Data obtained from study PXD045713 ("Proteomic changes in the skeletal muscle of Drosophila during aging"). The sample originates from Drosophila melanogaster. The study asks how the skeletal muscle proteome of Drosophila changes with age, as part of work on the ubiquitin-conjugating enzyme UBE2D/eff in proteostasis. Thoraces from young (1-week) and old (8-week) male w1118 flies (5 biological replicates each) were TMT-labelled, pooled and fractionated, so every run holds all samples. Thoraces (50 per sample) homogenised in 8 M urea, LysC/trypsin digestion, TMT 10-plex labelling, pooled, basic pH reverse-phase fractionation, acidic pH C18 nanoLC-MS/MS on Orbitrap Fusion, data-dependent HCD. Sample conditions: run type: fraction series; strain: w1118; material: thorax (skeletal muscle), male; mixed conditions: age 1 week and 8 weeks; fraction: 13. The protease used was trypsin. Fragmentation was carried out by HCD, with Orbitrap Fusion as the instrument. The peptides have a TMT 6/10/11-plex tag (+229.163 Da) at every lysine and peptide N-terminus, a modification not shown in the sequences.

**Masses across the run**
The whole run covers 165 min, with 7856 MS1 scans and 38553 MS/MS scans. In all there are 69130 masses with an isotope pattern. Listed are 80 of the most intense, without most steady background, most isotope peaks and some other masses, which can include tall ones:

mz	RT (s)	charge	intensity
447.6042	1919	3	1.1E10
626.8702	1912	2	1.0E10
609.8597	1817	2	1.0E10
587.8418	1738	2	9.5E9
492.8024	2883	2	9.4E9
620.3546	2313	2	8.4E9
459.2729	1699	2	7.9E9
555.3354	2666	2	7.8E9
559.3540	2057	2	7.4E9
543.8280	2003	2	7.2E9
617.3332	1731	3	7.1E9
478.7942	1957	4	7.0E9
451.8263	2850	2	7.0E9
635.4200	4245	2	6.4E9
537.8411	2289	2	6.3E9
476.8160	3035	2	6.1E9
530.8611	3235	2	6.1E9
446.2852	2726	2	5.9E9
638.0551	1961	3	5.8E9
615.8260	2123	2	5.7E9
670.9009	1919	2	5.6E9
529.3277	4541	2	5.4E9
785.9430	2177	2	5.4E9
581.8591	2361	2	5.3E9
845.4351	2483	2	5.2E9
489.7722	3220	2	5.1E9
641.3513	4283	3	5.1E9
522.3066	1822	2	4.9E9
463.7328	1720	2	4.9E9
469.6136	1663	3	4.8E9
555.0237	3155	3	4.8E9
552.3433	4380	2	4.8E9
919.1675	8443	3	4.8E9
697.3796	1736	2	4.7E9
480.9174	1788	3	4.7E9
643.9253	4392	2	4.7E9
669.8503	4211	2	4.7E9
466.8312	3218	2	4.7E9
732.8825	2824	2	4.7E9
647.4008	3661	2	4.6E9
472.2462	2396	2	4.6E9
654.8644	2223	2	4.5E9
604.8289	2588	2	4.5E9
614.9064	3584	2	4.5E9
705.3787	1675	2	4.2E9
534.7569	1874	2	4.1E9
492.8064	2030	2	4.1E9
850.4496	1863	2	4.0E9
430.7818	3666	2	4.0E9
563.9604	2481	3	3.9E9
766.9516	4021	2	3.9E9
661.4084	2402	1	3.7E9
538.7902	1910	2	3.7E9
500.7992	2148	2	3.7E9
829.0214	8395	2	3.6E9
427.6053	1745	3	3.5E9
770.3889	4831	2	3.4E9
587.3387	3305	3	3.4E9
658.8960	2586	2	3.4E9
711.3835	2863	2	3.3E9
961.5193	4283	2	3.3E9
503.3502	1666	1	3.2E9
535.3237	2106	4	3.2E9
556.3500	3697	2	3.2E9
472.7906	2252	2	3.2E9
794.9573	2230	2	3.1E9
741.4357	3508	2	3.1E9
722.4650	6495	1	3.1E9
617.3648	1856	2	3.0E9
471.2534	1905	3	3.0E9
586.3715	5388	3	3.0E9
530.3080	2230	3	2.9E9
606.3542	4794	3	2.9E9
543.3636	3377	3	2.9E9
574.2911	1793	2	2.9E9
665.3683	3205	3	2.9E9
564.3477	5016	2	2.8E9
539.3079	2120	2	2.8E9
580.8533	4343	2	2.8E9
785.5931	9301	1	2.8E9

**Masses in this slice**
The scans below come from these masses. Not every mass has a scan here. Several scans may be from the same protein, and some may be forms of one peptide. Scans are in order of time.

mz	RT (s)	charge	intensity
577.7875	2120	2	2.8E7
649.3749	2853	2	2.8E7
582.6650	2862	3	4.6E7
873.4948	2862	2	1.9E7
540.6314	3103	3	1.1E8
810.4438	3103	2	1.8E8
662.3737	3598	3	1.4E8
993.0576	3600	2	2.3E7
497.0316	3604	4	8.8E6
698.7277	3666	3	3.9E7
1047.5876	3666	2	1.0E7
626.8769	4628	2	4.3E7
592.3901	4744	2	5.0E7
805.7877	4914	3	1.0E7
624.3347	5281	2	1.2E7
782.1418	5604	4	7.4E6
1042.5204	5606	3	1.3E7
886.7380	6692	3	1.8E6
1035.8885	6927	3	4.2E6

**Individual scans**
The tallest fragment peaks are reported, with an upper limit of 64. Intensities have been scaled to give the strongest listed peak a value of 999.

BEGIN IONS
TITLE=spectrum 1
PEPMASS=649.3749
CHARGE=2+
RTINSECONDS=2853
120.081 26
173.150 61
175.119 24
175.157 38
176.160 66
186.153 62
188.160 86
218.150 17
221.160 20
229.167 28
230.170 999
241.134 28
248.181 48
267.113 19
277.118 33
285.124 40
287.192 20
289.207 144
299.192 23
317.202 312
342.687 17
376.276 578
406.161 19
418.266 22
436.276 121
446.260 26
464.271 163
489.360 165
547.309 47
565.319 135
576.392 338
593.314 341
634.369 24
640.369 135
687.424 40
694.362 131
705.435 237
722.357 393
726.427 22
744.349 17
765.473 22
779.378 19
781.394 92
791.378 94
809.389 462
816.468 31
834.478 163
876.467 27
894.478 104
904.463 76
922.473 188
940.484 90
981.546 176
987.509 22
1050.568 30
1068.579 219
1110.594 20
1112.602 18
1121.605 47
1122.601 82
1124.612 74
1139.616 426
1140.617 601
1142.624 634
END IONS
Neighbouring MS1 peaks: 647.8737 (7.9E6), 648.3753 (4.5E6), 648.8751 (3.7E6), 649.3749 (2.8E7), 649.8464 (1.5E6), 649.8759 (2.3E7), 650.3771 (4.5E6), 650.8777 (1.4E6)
Putative IDs:
1) SFEESIK 99%
Source protein: Restin homolog (CLIP-190, Q9VJE5)
Fragment assignments:
120.081: F immonium
230.170: intact tag
277.118: internal FE
289.207: a1
317.202: b1
376.276: y1
406.161: internal FEE
436.276: a2
446.260: b2-H2O
464.271: b2
489.360: y2
565.319: a3
576.392: y3
593.314: b3
640.369: precursor-H2O^2
687.424: y4-H2O
694.362: a4
705.435: y4
722.357: b4
781.394: a5
791.378: b5-H2O
809.389: b5
816.468: y5-H2O
834.478: y5
894.478: a6
904.463: b6-H2O
922.473: b6
981.546: y6

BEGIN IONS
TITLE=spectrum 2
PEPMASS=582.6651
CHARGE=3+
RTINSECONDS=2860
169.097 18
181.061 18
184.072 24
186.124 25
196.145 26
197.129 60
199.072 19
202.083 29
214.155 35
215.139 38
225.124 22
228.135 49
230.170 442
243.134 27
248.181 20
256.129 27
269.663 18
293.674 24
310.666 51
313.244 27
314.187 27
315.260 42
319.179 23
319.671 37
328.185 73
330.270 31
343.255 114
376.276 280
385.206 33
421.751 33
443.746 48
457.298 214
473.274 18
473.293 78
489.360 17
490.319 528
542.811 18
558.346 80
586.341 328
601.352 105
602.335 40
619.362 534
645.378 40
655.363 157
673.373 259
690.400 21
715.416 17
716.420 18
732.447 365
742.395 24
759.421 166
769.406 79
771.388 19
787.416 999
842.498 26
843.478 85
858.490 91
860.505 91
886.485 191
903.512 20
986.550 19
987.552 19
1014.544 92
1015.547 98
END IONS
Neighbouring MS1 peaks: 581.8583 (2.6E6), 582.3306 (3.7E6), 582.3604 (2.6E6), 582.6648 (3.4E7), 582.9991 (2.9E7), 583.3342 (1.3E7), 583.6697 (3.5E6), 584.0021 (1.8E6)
Putative IDs:
1) LNESNVQLENK 99%
Source protein: Restin homolog (CLIP-190, Q9VJE5)
Fragment assignments:
184.072: internal SN-H2O
202.083: internal SN
215.139: internal LE-CO
225.124: internal LE-H2O
228.135: internal VQ
230.170: intact tag
243.134: internal LE
315.260: a1
343.255: b1
376.276: y1
421.751: y5-H2O^2
457.298: b2
473.293: y2-NH3
490.319: y2
558.346: a3
586.341: b3
601.352: y3-H2O
602.335: y3-NH3
619.362: y3
645.378: a4
655.363: b4-H2O
673.373: b4
715.416: y4-NH3
732.447: y4
759.421: a5
769.406: b5-H2O
787.416: b5
842.498: y5-H2O
843.478: y5-NH3
858.490: a6
860.505: y5
886.485: b6
986.550: a7
987.552: a7 iso1
1014.544: b7
1015.547: b7 iso1

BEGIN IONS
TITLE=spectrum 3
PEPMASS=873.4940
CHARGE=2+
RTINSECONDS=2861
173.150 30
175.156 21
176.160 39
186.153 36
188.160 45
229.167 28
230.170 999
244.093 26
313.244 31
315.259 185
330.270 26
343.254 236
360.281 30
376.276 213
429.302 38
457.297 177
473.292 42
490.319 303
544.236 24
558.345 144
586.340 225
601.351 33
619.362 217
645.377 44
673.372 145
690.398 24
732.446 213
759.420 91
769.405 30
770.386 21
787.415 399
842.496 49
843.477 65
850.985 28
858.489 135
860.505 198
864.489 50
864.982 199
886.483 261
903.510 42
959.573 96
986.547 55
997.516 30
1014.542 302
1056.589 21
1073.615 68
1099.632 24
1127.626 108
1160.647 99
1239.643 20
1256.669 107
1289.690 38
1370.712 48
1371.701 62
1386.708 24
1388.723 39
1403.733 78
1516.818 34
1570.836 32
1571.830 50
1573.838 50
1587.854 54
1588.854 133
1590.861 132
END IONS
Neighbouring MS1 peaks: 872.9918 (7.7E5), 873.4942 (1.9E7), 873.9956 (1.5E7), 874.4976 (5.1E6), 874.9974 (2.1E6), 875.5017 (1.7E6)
The same neutral mass as scan 2, in a different charge state and at about the same time. The peaks in common include that scan's b5, b6, b7, y1, y2, y3, y4 and y5.
Putative IDs:
1) LNESNVQLENK 99%
Source protein: Restin homolog (CLIP-190, Q9VJE5)
Fragment assignments:
230.170: intact tag
244.093: internal NE
315.259: a1
343.254: b1
376.276: y1
429.302: a2
457.297: b2
473.292: y2-NH3
490.319: y2
558.345: a3
586.340: b3
601.351: y3-H2O
619.362: y3
645.377: a4
673.372: b4
732.446: y4
759.420: a5
769.405: b5-H2O
770.386: b5-NH3
787.415: b5
842.496: y5-H2O
843.477: y5-NH3
858.489: a6
860.505: y5
864.489: precursor-H2O^2
864.982: precursor-NH3^2
886.483: b6
959.573: y6
986.547: a7
997.516: b7-NH3
1014.542: b7
1056.589: y7-NH3
1073.615: y7
1099.632: a8
1127.626: b8
1160.647: y8
1239.643: b9-NH3
1256.669: b9
1289.690: y9
1370.712: b10
1386.708: y10-NH3
1403.733: y10

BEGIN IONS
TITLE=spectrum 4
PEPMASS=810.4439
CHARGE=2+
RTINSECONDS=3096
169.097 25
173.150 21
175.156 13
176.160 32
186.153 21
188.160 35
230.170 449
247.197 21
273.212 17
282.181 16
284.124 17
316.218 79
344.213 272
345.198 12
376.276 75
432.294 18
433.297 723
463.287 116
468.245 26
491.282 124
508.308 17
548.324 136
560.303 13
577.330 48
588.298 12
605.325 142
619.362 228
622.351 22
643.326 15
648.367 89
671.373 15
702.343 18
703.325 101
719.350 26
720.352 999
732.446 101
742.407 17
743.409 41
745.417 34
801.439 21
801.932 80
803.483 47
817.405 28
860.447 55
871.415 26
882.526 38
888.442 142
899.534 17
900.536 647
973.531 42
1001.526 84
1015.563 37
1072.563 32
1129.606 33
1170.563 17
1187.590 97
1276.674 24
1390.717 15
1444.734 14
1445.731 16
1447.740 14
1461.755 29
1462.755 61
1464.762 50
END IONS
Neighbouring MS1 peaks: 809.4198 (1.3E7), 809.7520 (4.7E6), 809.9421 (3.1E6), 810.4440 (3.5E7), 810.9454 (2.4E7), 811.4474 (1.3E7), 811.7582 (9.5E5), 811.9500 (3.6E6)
Putative IDs:
1) NFNDPAIADGK 99%
Source protein: SD23213p (Fim-RD, D0IQI3)
Fragment assignments:
169.097: internal PA
230.170: intact tag
282.181: internal PAI
284.124: internal DPA
316.218: a1
344.213: b1
376.276: y1
433.297: y2
463.287: a2
468.245: internal PAIAD
491.282: b2
548.324: y3
577.330: a3
588.298: b3-NH3
605.325: b3
619.362: y4
702.343: b4-H2O
703.325: b4-NH3
720.352: b4
732.446: y5
801.439: precursor-H2O^2
801.932: precursor-NH3^2
803.483: y6
817.405: b5
860.447: a6
871.415: b6-NH3
882.526: y7-H2O
888.442: b6
900.536: y7
973.531: a7
1001.526: b7
1015.563: y8
1072.563: b8
1129.606: y9
1170.563: b9-NH3
1187.590: b9
1276.674: y10

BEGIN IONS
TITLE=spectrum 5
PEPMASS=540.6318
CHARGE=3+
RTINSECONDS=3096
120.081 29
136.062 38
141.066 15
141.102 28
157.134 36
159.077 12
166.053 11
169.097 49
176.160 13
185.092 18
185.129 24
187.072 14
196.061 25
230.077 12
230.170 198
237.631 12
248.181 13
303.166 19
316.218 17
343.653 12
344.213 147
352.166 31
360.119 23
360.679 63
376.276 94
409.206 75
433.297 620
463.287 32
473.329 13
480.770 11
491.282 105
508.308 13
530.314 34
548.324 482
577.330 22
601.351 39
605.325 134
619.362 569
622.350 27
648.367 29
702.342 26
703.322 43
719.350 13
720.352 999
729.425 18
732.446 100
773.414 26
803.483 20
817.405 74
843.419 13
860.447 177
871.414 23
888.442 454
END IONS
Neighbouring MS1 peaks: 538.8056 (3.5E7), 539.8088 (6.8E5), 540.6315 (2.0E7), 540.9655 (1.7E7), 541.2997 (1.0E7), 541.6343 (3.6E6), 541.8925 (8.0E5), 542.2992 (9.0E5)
Same neutral mass as scan 4, at another charge and at about the same time. Shared peaks include that scan's b5, b6, y1, y2, y3, y4, y5 and y6.
Putative IDs:
1) NFNDPAIADGK 99%
Source protein: SD23213p (Fim-RD, D0IQI3)
Fragment assignments:
120.081: F immonium
141.102: internal PA-CO
157.134: internal AI-CO
159.077: internal AD-CO
169.097: internal PA
185.129: internal AI
187.072: internal AD
230.077: internal ND
230.170: intact tag
316.218: a1
344.213: b1
376.276: y1
433.297: y2
463.287: a2
491.282: b2
530.314: y3-H2O
548.324: y3
577.330: a3
601.351: y4-H2O
605.325: b3
619.362: y4
702.342: b4-H2O
703.322: b4-NH3
720.352: b4
732.446: y5
803.483: y6
817.405: b5
860.447: a6
871.414: b6-NH3
888.442: b6

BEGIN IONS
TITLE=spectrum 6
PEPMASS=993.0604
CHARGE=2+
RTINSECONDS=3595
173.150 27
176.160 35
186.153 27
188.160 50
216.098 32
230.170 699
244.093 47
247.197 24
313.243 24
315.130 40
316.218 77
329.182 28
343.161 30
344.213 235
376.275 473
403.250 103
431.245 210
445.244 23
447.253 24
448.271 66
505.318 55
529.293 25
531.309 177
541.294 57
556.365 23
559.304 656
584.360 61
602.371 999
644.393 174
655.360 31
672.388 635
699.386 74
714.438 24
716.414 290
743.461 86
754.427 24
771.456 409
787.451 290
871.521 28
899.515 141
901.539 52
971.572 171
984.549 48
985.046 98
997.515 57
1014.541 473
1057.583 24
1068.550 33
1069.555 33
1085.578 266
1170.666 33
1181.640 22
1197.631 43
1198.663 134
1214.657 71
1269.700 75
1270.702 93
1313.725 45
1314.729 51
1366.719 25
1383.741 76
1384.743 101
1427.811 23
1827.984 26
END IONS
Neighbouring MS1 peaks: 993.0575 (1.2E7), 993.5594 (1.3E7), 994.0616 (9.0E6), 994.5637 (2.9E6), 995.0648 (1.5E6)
Putative IDs:
1) NSQLVQDAIANPEK 99%
Source protein: alpha-glucosidase (CD98hc, A0A0B4KGE4)
Fragment assignments:
216.098: internal SQ
230.170: intact tag
244.093: internal QD
315.130: internal QDA
316.218: a1
329.182: internal SQL
343.161: internal VQD
344.213: b1
376.275: y1
403.250: a2
431.245: b2
505.318: y2
531.309: a3
541.294: b3-H2O
559.304: b3
584.360: y3-H2O
602.371: y3
644.393: a4
655.360: b4-NH3
672.388: b4
699.386: y4-NH3
716.414: y4
743.461: a5
754.427: b5-NH3
771.456: b5
787.451: y5
871.521: a6
899.515: b6
971.572: y7
984.549: precursor-NH3^2
985.046: precursor-NH3^2 iso1
997.515: b7-NH3
1014.541: b7
1057.583: a8
1068.550: b8-NH3
1069.555: b8-NH3 iso1
1085.578: b8
1170.666: a9
1181.640: b9-NH3
1197.631: y9-NH3
1198.663: b9
1214.657: y9
1269.700: b10
1270.702: b10 iso1
1313.725: y10
1314.729: y10 iso1
1366.719: b11-NH3
1383.741: b11
1384.743: b11 iso1

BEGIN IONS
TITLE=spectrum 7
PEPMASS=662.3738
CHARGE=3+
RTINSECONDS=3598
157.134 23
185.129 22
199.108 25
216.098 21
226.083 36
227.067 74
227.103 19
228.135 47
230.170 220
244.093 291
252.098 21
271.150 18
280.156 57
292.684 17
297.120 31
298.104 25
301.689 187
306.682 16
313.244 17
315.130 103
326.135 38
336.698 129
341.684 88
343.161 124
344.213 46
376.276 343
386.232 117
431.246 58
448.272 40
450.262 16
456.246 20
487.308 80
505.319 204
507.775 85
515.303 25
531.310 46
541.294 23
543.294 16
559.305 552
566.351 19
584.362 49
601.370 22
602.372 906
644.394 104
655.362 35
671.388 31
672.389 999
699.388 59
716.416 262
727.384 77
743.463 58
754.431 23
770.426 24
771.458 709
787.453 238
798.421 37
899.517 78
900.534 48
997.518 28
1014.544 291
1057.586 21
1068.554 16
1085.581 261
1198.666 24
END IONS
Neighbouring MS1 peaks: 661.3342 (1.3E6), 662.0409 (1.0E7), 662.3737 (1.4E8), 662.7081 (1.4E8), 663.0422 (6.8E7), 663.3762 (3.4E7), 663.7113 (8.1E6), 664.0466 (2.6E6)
The same neutral mass as scan 6, in a different charge state and at about the same time. Recurring here: scan 6's b7, b8, b9, y1, y2, y3, y4 and y5.
Putative IDs:
1) NSQLVQDAIANPEK 99%
Source protein: alpha-glucosidase (CD98hc, A0A0B4KGE4)
Fragment assignments:
157.134: internal AI-CO
185.129: internal AI
199.108: internal PE-CO
216.098: internal SQ
227.103: internal PE
228.135: internal VQ
230.170: intact tag
244.093: internal QD
292.684: y3-H2O^2
301.689: y3^2
315.130: internal QDA
343.161: internal VQD
344.213: b1
376.276: y1
431.246: b2
456.246: internal LVQD
487.308: y2-H2O
505.319: y2
531.310: a3
541.294: b3-H2O
559.305: b3
584.362: y3-H2O
602.372: y3
644.394: a4
655.362: b4-NH3
672.389: b4
699.388: y4-NH3
716.416: y4
743.463: a5
754.431: b5-NH3
770.426: y5-NH3
771.458: b5
787.453: y5
899.517: b6
900.534: y6
997.518: b7-NH3
1014.544: b7
1057.586: a8
1068.554: b8-NH3
1085.581: b8
1198.666: b9

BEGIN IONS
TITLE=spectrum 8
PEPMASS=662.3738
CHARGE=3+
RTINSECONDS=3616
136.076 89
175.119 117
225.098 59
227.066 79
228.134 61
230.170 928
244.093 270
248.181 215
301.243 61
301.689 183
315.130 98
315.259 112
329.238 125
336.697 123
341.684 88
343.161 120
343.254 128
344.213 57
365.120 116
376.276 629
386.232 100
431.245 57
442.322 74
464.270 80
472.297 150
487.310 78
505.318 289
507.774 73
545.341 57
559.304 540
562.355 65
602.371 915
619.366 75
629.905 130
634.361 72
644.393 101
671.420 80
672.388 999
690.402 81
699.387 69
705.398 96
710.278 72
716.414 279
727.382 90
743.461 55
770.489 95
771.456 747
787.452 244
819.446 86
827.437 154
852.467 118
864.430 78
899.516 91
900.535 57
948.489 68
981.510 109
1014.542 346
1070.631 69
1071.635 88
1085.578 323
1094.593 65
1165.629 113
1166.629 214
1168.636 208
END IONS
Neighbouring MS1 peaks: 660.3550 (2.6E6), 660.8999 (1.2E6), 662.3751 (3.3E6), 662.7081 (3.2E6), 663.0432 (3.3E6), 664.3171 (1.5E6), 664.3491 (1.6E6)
Same precursor as scan 7 and at about the same time. Shared peaks include that scan's b8, y1, y2, y3, y3^2, y4, y5 and y6.
Putative IDs:
1) NSQLVQDAIANPEK 99%
Source protein: alpha-glucosidase (CD98hc, A0A0B4KGE4)
Fragment assignments:
228.134: internal VQ
230.170: intact tag
244.093: internal QD
301.689: y3^2
315.130: internal QDA
343.161: internal VQD
344.213: b1
376.276: y1
431.245: b2
487.310: y2-H2O
505.318: y2
559.304: b3
602.371: y3
644.393: a4
672.388: b4
699.387: y4-NH3
705.398: y11-NH3^2
716.414: y4
743.461: a5
771.456: b5
787.452: y5
899.516: b6
900.535: y6
1014.542: b7
1085.578: b8

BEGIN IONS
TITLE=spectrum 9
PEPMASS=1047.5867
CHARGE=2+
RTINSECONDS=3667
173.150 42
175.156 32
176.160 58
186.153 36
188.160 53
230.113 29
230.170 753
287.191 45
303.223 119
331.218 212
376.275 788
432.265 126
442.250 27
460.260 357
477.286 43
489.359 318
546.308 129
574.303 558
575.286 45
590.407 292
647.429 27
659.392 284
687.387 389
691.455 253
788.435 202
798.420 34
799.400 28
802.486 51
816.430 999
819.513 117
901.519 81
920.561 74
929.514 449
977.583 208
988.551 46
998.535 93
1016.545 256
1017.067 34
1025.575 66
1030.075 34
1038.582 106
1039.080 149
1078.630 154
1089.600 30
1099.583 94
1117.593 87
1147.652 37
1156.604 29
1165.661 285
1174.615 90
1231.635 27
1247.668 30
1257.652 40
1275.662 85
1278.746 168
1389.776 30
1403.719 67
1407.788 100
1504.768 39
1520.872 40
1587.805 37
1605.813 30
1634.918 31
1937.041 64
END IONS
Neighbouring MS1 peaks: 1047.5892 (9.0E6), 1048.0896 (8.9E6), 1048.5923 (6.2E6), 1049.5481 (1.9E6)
Putative IDs:
1) TENLELSTGTQTTIK 99%
Source protein: Restin homolog (CLIP-190, Q9VJE5)
Fragment assignments:
230.113: internal TQ
230.170: intact tag
303.223: a1
331.218: b1
376.275: y1
432.265: a2
442.250: b2-H2O
460.260: b2
489.359: y2
546.308: a3
574.303: b3
590.407: y3
659.392: a4
687.387: b4
691.455: y4
788.435: a5
798.420: b5-H2O
799.400: b5-NH3
802.486: y5-NH3
816.430: b5
819.513: y5
901.519: a6
920.561: y6
929.514: b6
977.583: y7
988.551: a7
998.535: b7-H2O
1016.545: b7
1038.582: precursor-H2O^2
1039.080: precursor-NH3^2
1078.630: y8
1089.600: a8
1099.583: b8-H2O
1117.593: b8
1147.652: y9-H2O
1156.604: b9-H2O
1165.661: y9
1174.615: b9
1247.668: a10
1257.652: b10-H2O
1275.662: b10
1278.746: y10
1389.776: y11-H2O
1403.719: b11
1407.788: y11
1504.768: b12
1520.872: y12
1587.805: b13-H2O
1605.813: b13
1634.918: y13

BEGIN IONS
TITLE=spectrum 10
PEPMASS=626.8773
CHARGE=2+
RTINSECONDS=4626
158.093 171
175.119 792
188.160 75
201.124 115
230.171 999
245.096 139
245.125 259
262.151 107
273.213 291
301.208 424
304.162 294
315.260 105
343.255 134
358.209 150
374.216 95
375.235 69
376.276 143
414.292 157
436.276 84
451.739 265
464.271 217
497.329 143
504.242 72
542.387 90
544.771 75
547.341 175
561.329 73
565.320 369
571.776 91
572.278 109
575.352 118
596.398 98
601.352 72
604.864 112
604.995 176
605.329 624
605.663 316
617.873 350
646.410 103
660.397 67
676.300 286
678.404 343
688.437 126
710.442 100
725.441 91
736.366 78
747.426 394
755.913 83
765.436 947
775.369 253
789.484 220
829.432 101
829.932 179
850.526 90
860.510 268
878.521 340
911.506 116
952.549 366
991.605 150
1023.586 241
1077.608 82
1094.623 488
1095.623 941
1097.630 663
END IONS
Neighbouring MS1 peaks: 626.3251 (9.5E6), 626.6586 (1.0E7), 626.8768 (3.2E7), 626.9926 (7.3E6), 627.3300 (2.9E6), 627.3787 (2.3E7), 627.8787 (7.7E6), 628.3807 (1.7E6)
Putative IDs:
1) AYTLSILSR 99%
Source protein: SD23213p (Fim-RD, D0IQI3)
Fragment assignments:
158.093: y1-NH3
175.119: y1
201.124: internal LS
230.171: intact tag
245.125: y2-NH3
262.151: y2
273.213: a1
301.208: b1
358.209: y3-NH3
375.235: y3
436.276: a2
464.271: b2
565.320: b3
575.352: y5
617.873: precursor-H2O^2
660.397: b4-H2O
678.404: b4
688.437: y6
747.426: b5-H2O
765.436: b5
789.484: y7
850.526: a6
860.510: b6-H2O
878.521: b6
952.549: y8
991.605: b7

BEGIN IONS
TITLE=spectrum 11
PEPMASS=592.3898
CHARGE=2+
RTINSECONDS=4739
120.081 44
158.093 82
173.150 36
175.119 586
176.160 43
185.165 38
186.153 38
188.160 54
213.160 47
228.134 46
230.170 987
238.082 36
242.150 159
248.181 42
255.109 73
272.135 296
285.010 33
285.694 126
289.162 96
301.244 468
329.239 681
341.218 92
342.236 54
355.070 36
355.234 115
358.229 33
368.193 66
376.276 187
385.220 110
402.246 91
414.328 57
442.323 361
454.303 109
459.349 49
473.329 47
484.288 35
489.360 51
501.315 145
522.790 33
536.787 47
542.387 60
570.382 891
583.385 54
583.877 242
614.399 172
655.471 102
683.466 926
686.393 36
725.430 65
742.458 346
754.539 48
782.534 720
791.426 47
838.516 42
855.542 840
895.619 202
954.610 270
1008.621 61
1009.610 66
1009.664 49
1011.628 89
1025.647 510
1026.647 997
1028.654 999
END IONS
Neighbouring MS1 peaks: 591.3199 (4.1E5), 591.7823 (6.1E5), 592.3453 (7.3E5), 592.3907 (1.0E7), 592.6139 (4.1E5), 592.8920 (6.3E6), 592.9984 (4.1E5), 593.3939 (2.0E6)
Putative IDs:
1) VIQIVINR 99%
Source protein: AP-2 complex subunit alpha (AP-2alpha, P91926)
Fragment assignments:
158.093: y1-NH3
175.119: y1
185.165: internal IV-CO
213.160: internal IV
228.134: internal IN
230.170: intact tag
242.150: internal IQ
272.135: y2-NH3
289.162: y2
301.244: a1
329.239: b1
341.218: internal QIV
355.234: internal IQI
385.220: y3-NH3
402.246: y3
414.328: a2
442.323: b2
454.303: internal IQIV
484.288: y4-NH3
501.315: y4
542.387: a3
570.382: b3
583.385: precursor-H2O^2
583.877: precursor-NH3^2
614.399: y5
655.471: a4
683.466: b4
725.430: y6-NH3
742.458: y6
754.539: a5
782.534: b5
838.516: y7-NH3
855.542: y7
895.619: b6
1009.664: b7

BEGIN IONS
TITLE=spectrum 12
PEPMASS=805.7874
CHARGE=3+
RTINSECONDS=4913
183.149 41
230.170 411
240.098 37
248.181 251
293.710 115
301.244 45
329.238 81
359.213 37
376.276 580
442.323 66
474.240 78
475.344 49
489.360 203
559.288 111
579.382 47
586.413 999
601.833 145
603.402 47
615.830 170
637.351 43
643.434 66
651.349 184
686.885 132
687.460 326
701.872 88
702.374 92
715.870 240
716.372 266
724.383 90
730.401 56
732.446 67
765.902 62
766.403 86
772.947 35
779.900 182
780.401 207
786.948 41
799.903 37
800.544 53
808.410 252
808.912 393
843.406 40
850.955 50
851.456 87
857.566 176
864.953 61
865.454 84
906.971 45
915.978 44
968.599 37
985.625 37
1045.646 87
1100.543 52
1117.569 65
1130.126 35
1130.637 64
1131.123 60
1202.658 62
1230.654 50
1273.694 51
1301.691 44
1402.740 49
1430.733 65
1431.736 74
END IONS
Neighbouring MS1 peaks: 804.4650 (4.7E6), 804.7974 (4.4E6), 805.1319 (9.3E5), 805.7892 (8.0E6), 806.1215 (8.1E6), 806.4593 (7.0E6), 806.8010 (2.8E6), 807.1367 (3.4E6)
Putative IDs:
1) EDRETLSGLAEQGLTPLK 99%
Source protein: AT17867p (Mtl, Q7JWS8)
Fragment assignments:
230.170: intact tag
293.710: y3^2
359.213: b1
376.276: y1
474.240: b2
489.360: y2
559.288: b8^2
586.413: y3
615.830: b9^2
651.349: b10^2
687.460: y4
715.870: b11^2
716.372: b11^2 iso1
779.900: b12^2
780.401: b12^2 iso1
799.903: b13-NH3^2
800.544: y5
808.410: b13^2
808.912: b13^2 iso1
843.406: b5-NH3
857.566: y6
864.953: b14^2
865.454: b14^2 iso1
968.599: y7-NH3
985.625: y7
1100.543: b8-NH3
1117.569: b8
1202.658: a9
1230.654: b9
1273.694: a10
1301.691: b10
1402.740: a11
1430.733: b11
1431.736: b11 iso1

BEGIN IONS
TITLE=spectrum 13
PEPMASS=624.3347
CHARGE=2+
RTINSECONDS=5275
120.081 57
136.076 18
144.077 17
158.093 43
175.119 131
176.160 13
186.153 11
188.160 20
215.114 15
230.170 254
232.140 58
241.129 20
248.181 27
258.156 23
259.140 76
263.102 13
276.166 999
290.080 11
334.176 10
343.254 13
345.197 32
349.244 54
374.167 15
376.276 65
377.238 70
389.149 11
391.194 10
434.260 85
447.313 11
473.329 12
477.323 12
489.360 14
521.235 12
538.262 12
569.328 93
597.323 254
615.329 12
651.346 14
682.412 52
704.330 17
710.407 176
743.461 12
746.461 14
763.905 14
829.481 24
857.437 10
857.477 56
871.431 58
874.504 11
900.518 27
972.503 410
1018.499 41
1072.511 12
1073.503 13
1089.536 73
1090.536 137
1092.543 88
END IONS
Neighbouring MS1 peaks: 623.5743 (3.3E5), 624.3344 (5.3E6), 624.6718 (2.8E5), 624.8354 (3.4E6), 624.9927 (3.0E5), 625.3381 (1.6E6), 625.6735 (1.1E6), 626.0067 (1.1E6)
Putative IDs:
1) FGYIFDTR 99%
Source protein: Phospholipid-transporting ATPase (ATP8A, B7YZF8)
Fragment assignments:
120.081: F immonium
136.076: Y immonium
158.093: y1-NH3
175.119: y1
230.170: intact tag
258.156: y2-H2O
259.140: y2-NH3
263.102: internal FD
276.166: y2
334.176: internal GYI
349.244: a1
374.167: y3-NH3
377.238: b1
391.194: y3
434.260: b2
521.235: y4-NH3
538.262: y4
569.328: a3
597.323: b3
615.329: precursor-H2O^2
651.346: y5
682.412: a4
710.407: b4
829.481: a5
857.477: b5
871.431: y7
972.503: b6

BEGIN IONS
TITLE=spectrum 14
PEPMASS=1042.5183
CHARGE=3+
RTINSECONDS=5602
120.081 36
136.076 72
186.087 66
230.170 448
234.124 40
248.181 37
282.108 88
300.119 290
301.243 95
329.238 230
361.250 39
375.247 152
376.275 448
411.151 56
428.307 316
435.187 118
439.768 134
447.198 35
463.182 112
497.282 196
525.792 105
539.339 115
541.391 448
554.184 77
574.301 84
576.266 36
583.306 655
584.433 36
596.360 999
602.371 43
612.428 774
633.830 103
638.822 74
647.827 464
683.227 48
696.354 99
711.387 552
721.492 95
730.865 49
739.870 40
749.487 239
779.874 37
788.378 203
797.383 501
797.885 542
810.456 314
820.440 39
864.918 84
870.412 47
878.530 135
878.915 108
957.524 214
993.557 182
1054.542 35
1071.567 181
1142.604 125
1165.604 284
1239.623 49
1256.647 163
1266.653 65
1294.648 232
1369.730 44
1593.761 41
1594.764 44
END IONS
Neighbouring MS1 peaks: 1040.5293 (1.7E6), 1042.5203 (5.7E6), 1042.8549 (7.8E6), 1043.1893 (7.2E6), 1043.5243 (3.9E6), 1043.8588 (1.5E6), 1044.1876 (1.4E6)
Putative IDs:
1) VVLAHEDGDEPSDYINANFVDGYK 99%
Source protein: Tyrosine-protein phosphatase non-receptor type 9 (Ptpmeg2, Q9W323)
Fragment assignments:
120.081: F immonium
136.076: Y immonium
186.087: internal NA
230.170: intact tag
282.108: internal PSD-H2O
300.119: internal PSD
301.243: a1
329.238: b1
375.247: b5^2
376.275: y1
428.307: b2
435.187: internal VDGY
439.768: b6^2
447.198: internal NANF
463.182: internal PSDY
497.282: b7^2
525.792: b8^2
539.339: y2
541.391: b3
574.301: b9-H2O^2
576.266: internal PSDYI
583.306: b9^2
584.433: a4
596.360: y3
612.428: b4
638.822: b10-H2O^2
647.827: b10^2
696.354: b11^2
711.387: y4
721.492: a5
730.865: b12-H2O^2
739.870: b12^2
749.487: b5
788.378: b13-H2O^2
797.383: b13^2
797.885: b13^2 iso1
810.456: y5
878.530: b6
878.915: b14^2
957.524: y6
993.557: b7
1054.542: y7-NH3
1071.567: y7
1142.604: y8
1165.604: b9
1239.623: y9-NH3
1256.647: y9
1266.653: a10
1294.648: b10
1369.730: y10
1593.761: b13
1594.764: b13 iso1

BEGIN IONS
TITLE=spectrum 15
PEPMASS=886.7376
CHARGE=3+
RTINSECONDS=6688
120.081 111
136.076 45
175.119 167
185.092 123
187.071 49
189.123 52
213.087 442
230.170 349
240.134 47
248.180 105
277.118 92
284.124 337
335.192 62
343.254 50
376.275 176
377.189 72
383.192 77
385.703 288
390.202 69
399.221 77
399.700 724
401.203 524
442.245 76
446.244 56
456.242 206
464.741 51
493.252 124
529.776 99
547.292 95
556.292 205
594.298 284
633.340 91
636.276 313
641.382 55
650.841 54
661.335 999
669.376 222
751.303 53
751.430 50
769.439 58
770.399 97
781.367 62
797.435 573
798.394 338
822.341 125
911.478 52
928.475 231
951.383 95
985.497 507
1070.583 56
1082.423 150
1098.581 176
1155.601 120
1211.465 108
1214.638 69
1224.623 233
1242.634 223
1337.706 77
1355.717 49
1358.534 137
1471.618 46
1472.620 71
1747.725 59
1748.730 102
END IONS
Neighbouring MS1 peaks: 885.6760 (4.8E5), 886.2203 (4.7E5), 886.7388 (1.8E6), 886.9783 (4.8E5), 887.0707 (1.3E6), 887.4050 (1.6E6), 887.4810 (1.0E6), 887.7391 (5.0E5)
Putative IDs:
1) SETNHIFELFEMEADMNSER 99%
Source protein: Restin homolog (CLIP-190, Q9VJE5)
Fragment assignments:
120.081: F immonium
175.119: y1
230.170: intact tag
390.202: internal IFE
399.700: b5^2
446.244: b2
456.242: b6^2
529.776: b7^2
547.292: b3
594.298: b8^2
633.340: a4
636.276: y5
650.841: b9^2
661.335: b4
751.303: y6
770.399: a5
781.367: b5-NH3
798.394: b5
822.341: y7
911.478: b6
951.383: y8
1082.423: y9
1211.465: y10
1358.534: y11
1471.618: y12
1472.620: y12 iso1
1747.725: y14
1748.730: y14 iso1

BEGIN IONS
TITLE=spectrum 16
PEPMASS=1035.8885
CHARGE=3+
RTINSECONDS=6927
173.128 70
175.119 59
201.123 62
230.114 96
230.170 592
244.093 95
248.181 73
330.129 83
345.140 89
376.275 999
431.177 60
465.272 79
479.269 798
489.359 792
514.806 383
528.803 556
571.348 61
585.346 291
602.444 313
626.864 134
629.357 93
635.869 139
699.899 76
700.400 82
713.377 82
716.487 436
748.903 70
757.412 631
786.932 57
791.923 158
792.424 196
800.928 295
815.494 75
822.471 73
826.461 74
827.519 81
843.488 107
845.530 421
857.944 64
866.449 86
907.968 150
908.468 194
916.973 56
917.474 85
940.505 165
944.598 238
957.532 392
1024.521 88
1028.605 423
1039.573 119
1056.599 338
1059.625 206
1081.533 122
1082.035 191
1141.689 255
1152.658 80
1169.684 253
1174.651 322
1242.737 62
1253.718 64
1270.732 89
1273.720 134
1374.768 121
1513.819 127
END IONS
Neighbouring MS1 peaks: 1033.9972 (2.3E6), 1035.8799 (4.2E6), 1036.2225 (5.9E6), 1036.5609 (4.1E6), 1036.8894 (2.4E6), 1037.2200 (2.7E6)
Putative IDs:
1) RNETLNVITQDSMTVDDVENLLK 99%
Source protein: Chloride channel protein (CG5284-RB, C9QP60)
Fragment assignments:
173.128: internal TV-CO
201.123: internal TV
230.114: internal TQ
230.170: intact tag
244.093: internal NE
330.129: internal VDD
345.140: internal NET
376.275: y1
431.177: internal TVDD
479.269: b6^2
489.359: y2
528.803: b7^2
585.346: b8^2
602.444: y3
626.864: b9-H2O^2
629.357: b3
635.869: b9^2
699.899: b10^2
700.400: b10^2 iso1
713.377: b4-NH3
716.487: y4
748.903: b11-NH3^2
757.412: b11^2
791.923: b12-H2O^2
792.424: b12-H2O^2 iso1
800.928: b12^2
815.494: a5
826.461: b5-NH3
827.519: y5-H2O
843.488: b5
845.530: y5
866.449: b13^2
907.968: b14-H2O^2
908.468: b14-H2O^2 iso1
916.973: b14^2
917.474: b14^2 iso1
940.505: b6-NH3
944.598: y6
957.532: b6
1028.605: a7
1039.573: b7-NH3
1056.599: b7
1059.625: y7
1081.533: b17^2
1082.035: b17^2 iso1
1141.689: a8
1152.658: b8-NH3
1169.684: b8
1174.651: y8
1242.737: a9
1270.732: b9
1273.720: y9
1374.768: y10
1513.819: b11

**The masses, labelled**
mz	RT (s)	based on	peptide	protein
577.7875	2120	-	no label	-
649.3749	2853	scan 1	SFEESIK	CLIP-190
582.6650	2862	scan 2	LNESNVQLENK	CLIP-190
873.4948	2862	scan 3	LNESNVQLENK	CLIP-190
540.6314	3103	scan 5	NFNDPAIADGK	Fim-RD
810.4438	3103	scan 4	NFNDPAIADGK	Fim-RD
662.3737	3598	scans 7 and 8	NSQLVQDAIANPEK	CD98hc
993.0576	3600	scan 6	NSQLVQDAIANPEK	CD98hc
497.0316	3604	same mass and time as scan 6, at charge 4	NSQLVQDAIANPEK	CD98hc
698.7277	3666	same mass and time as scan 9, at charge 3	TENLELSTGTQTTIK	CLIP-190
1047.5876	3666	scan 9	TENLELSTGTQTTIK	CLIP-190
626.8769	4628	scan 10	AYTLSILSR	Fim-RD
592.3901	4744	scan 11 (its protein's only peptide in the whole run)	VIQIVINR	AP-2alpha (rests on one peptide)
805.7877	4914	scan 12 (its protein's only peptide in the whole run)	EDRETLSGLAEQGLTPLK	Mtl (rests on one peptide)
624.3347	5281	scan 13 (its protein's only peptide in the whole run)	FGYIFDTR	ATP8A (rests on one peptide)
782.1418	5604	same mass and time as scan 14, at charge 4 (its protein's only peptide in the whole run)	VVLAHEDGDEPSDYINANFVDGYK	Ptpmeg2 (rests on one peptide)
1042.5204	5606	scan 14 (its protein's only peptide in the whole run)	VVLAHEDGDEPSDYINANFVDGYK	Ptpmeg2 (rests on one peptide)
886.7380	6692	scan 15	SETNHIFELFEMEADMNSER	CLIP-190
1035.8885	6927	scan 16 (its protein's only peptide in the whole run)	RNETLNVITQDSMTVDDVENLLK	Chloride channel protein (C9QP60) (rests on one peptide)

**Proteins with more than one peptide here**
- Scans 1, 2, 3, 9 and 15: 4 peptides of Restin homolog (CLIP-190, Q9VJE5). These scans cover residues 1052-1058, 1069-1083, 1146-1165 and 1261-1271 of its 1690 residues.
- Scans 4, 5 and 10: 2 peptides of SD23213p (Fim-RD, D0IQI3). These scans cover residues 498-506 and 538-548 of its 641 residues.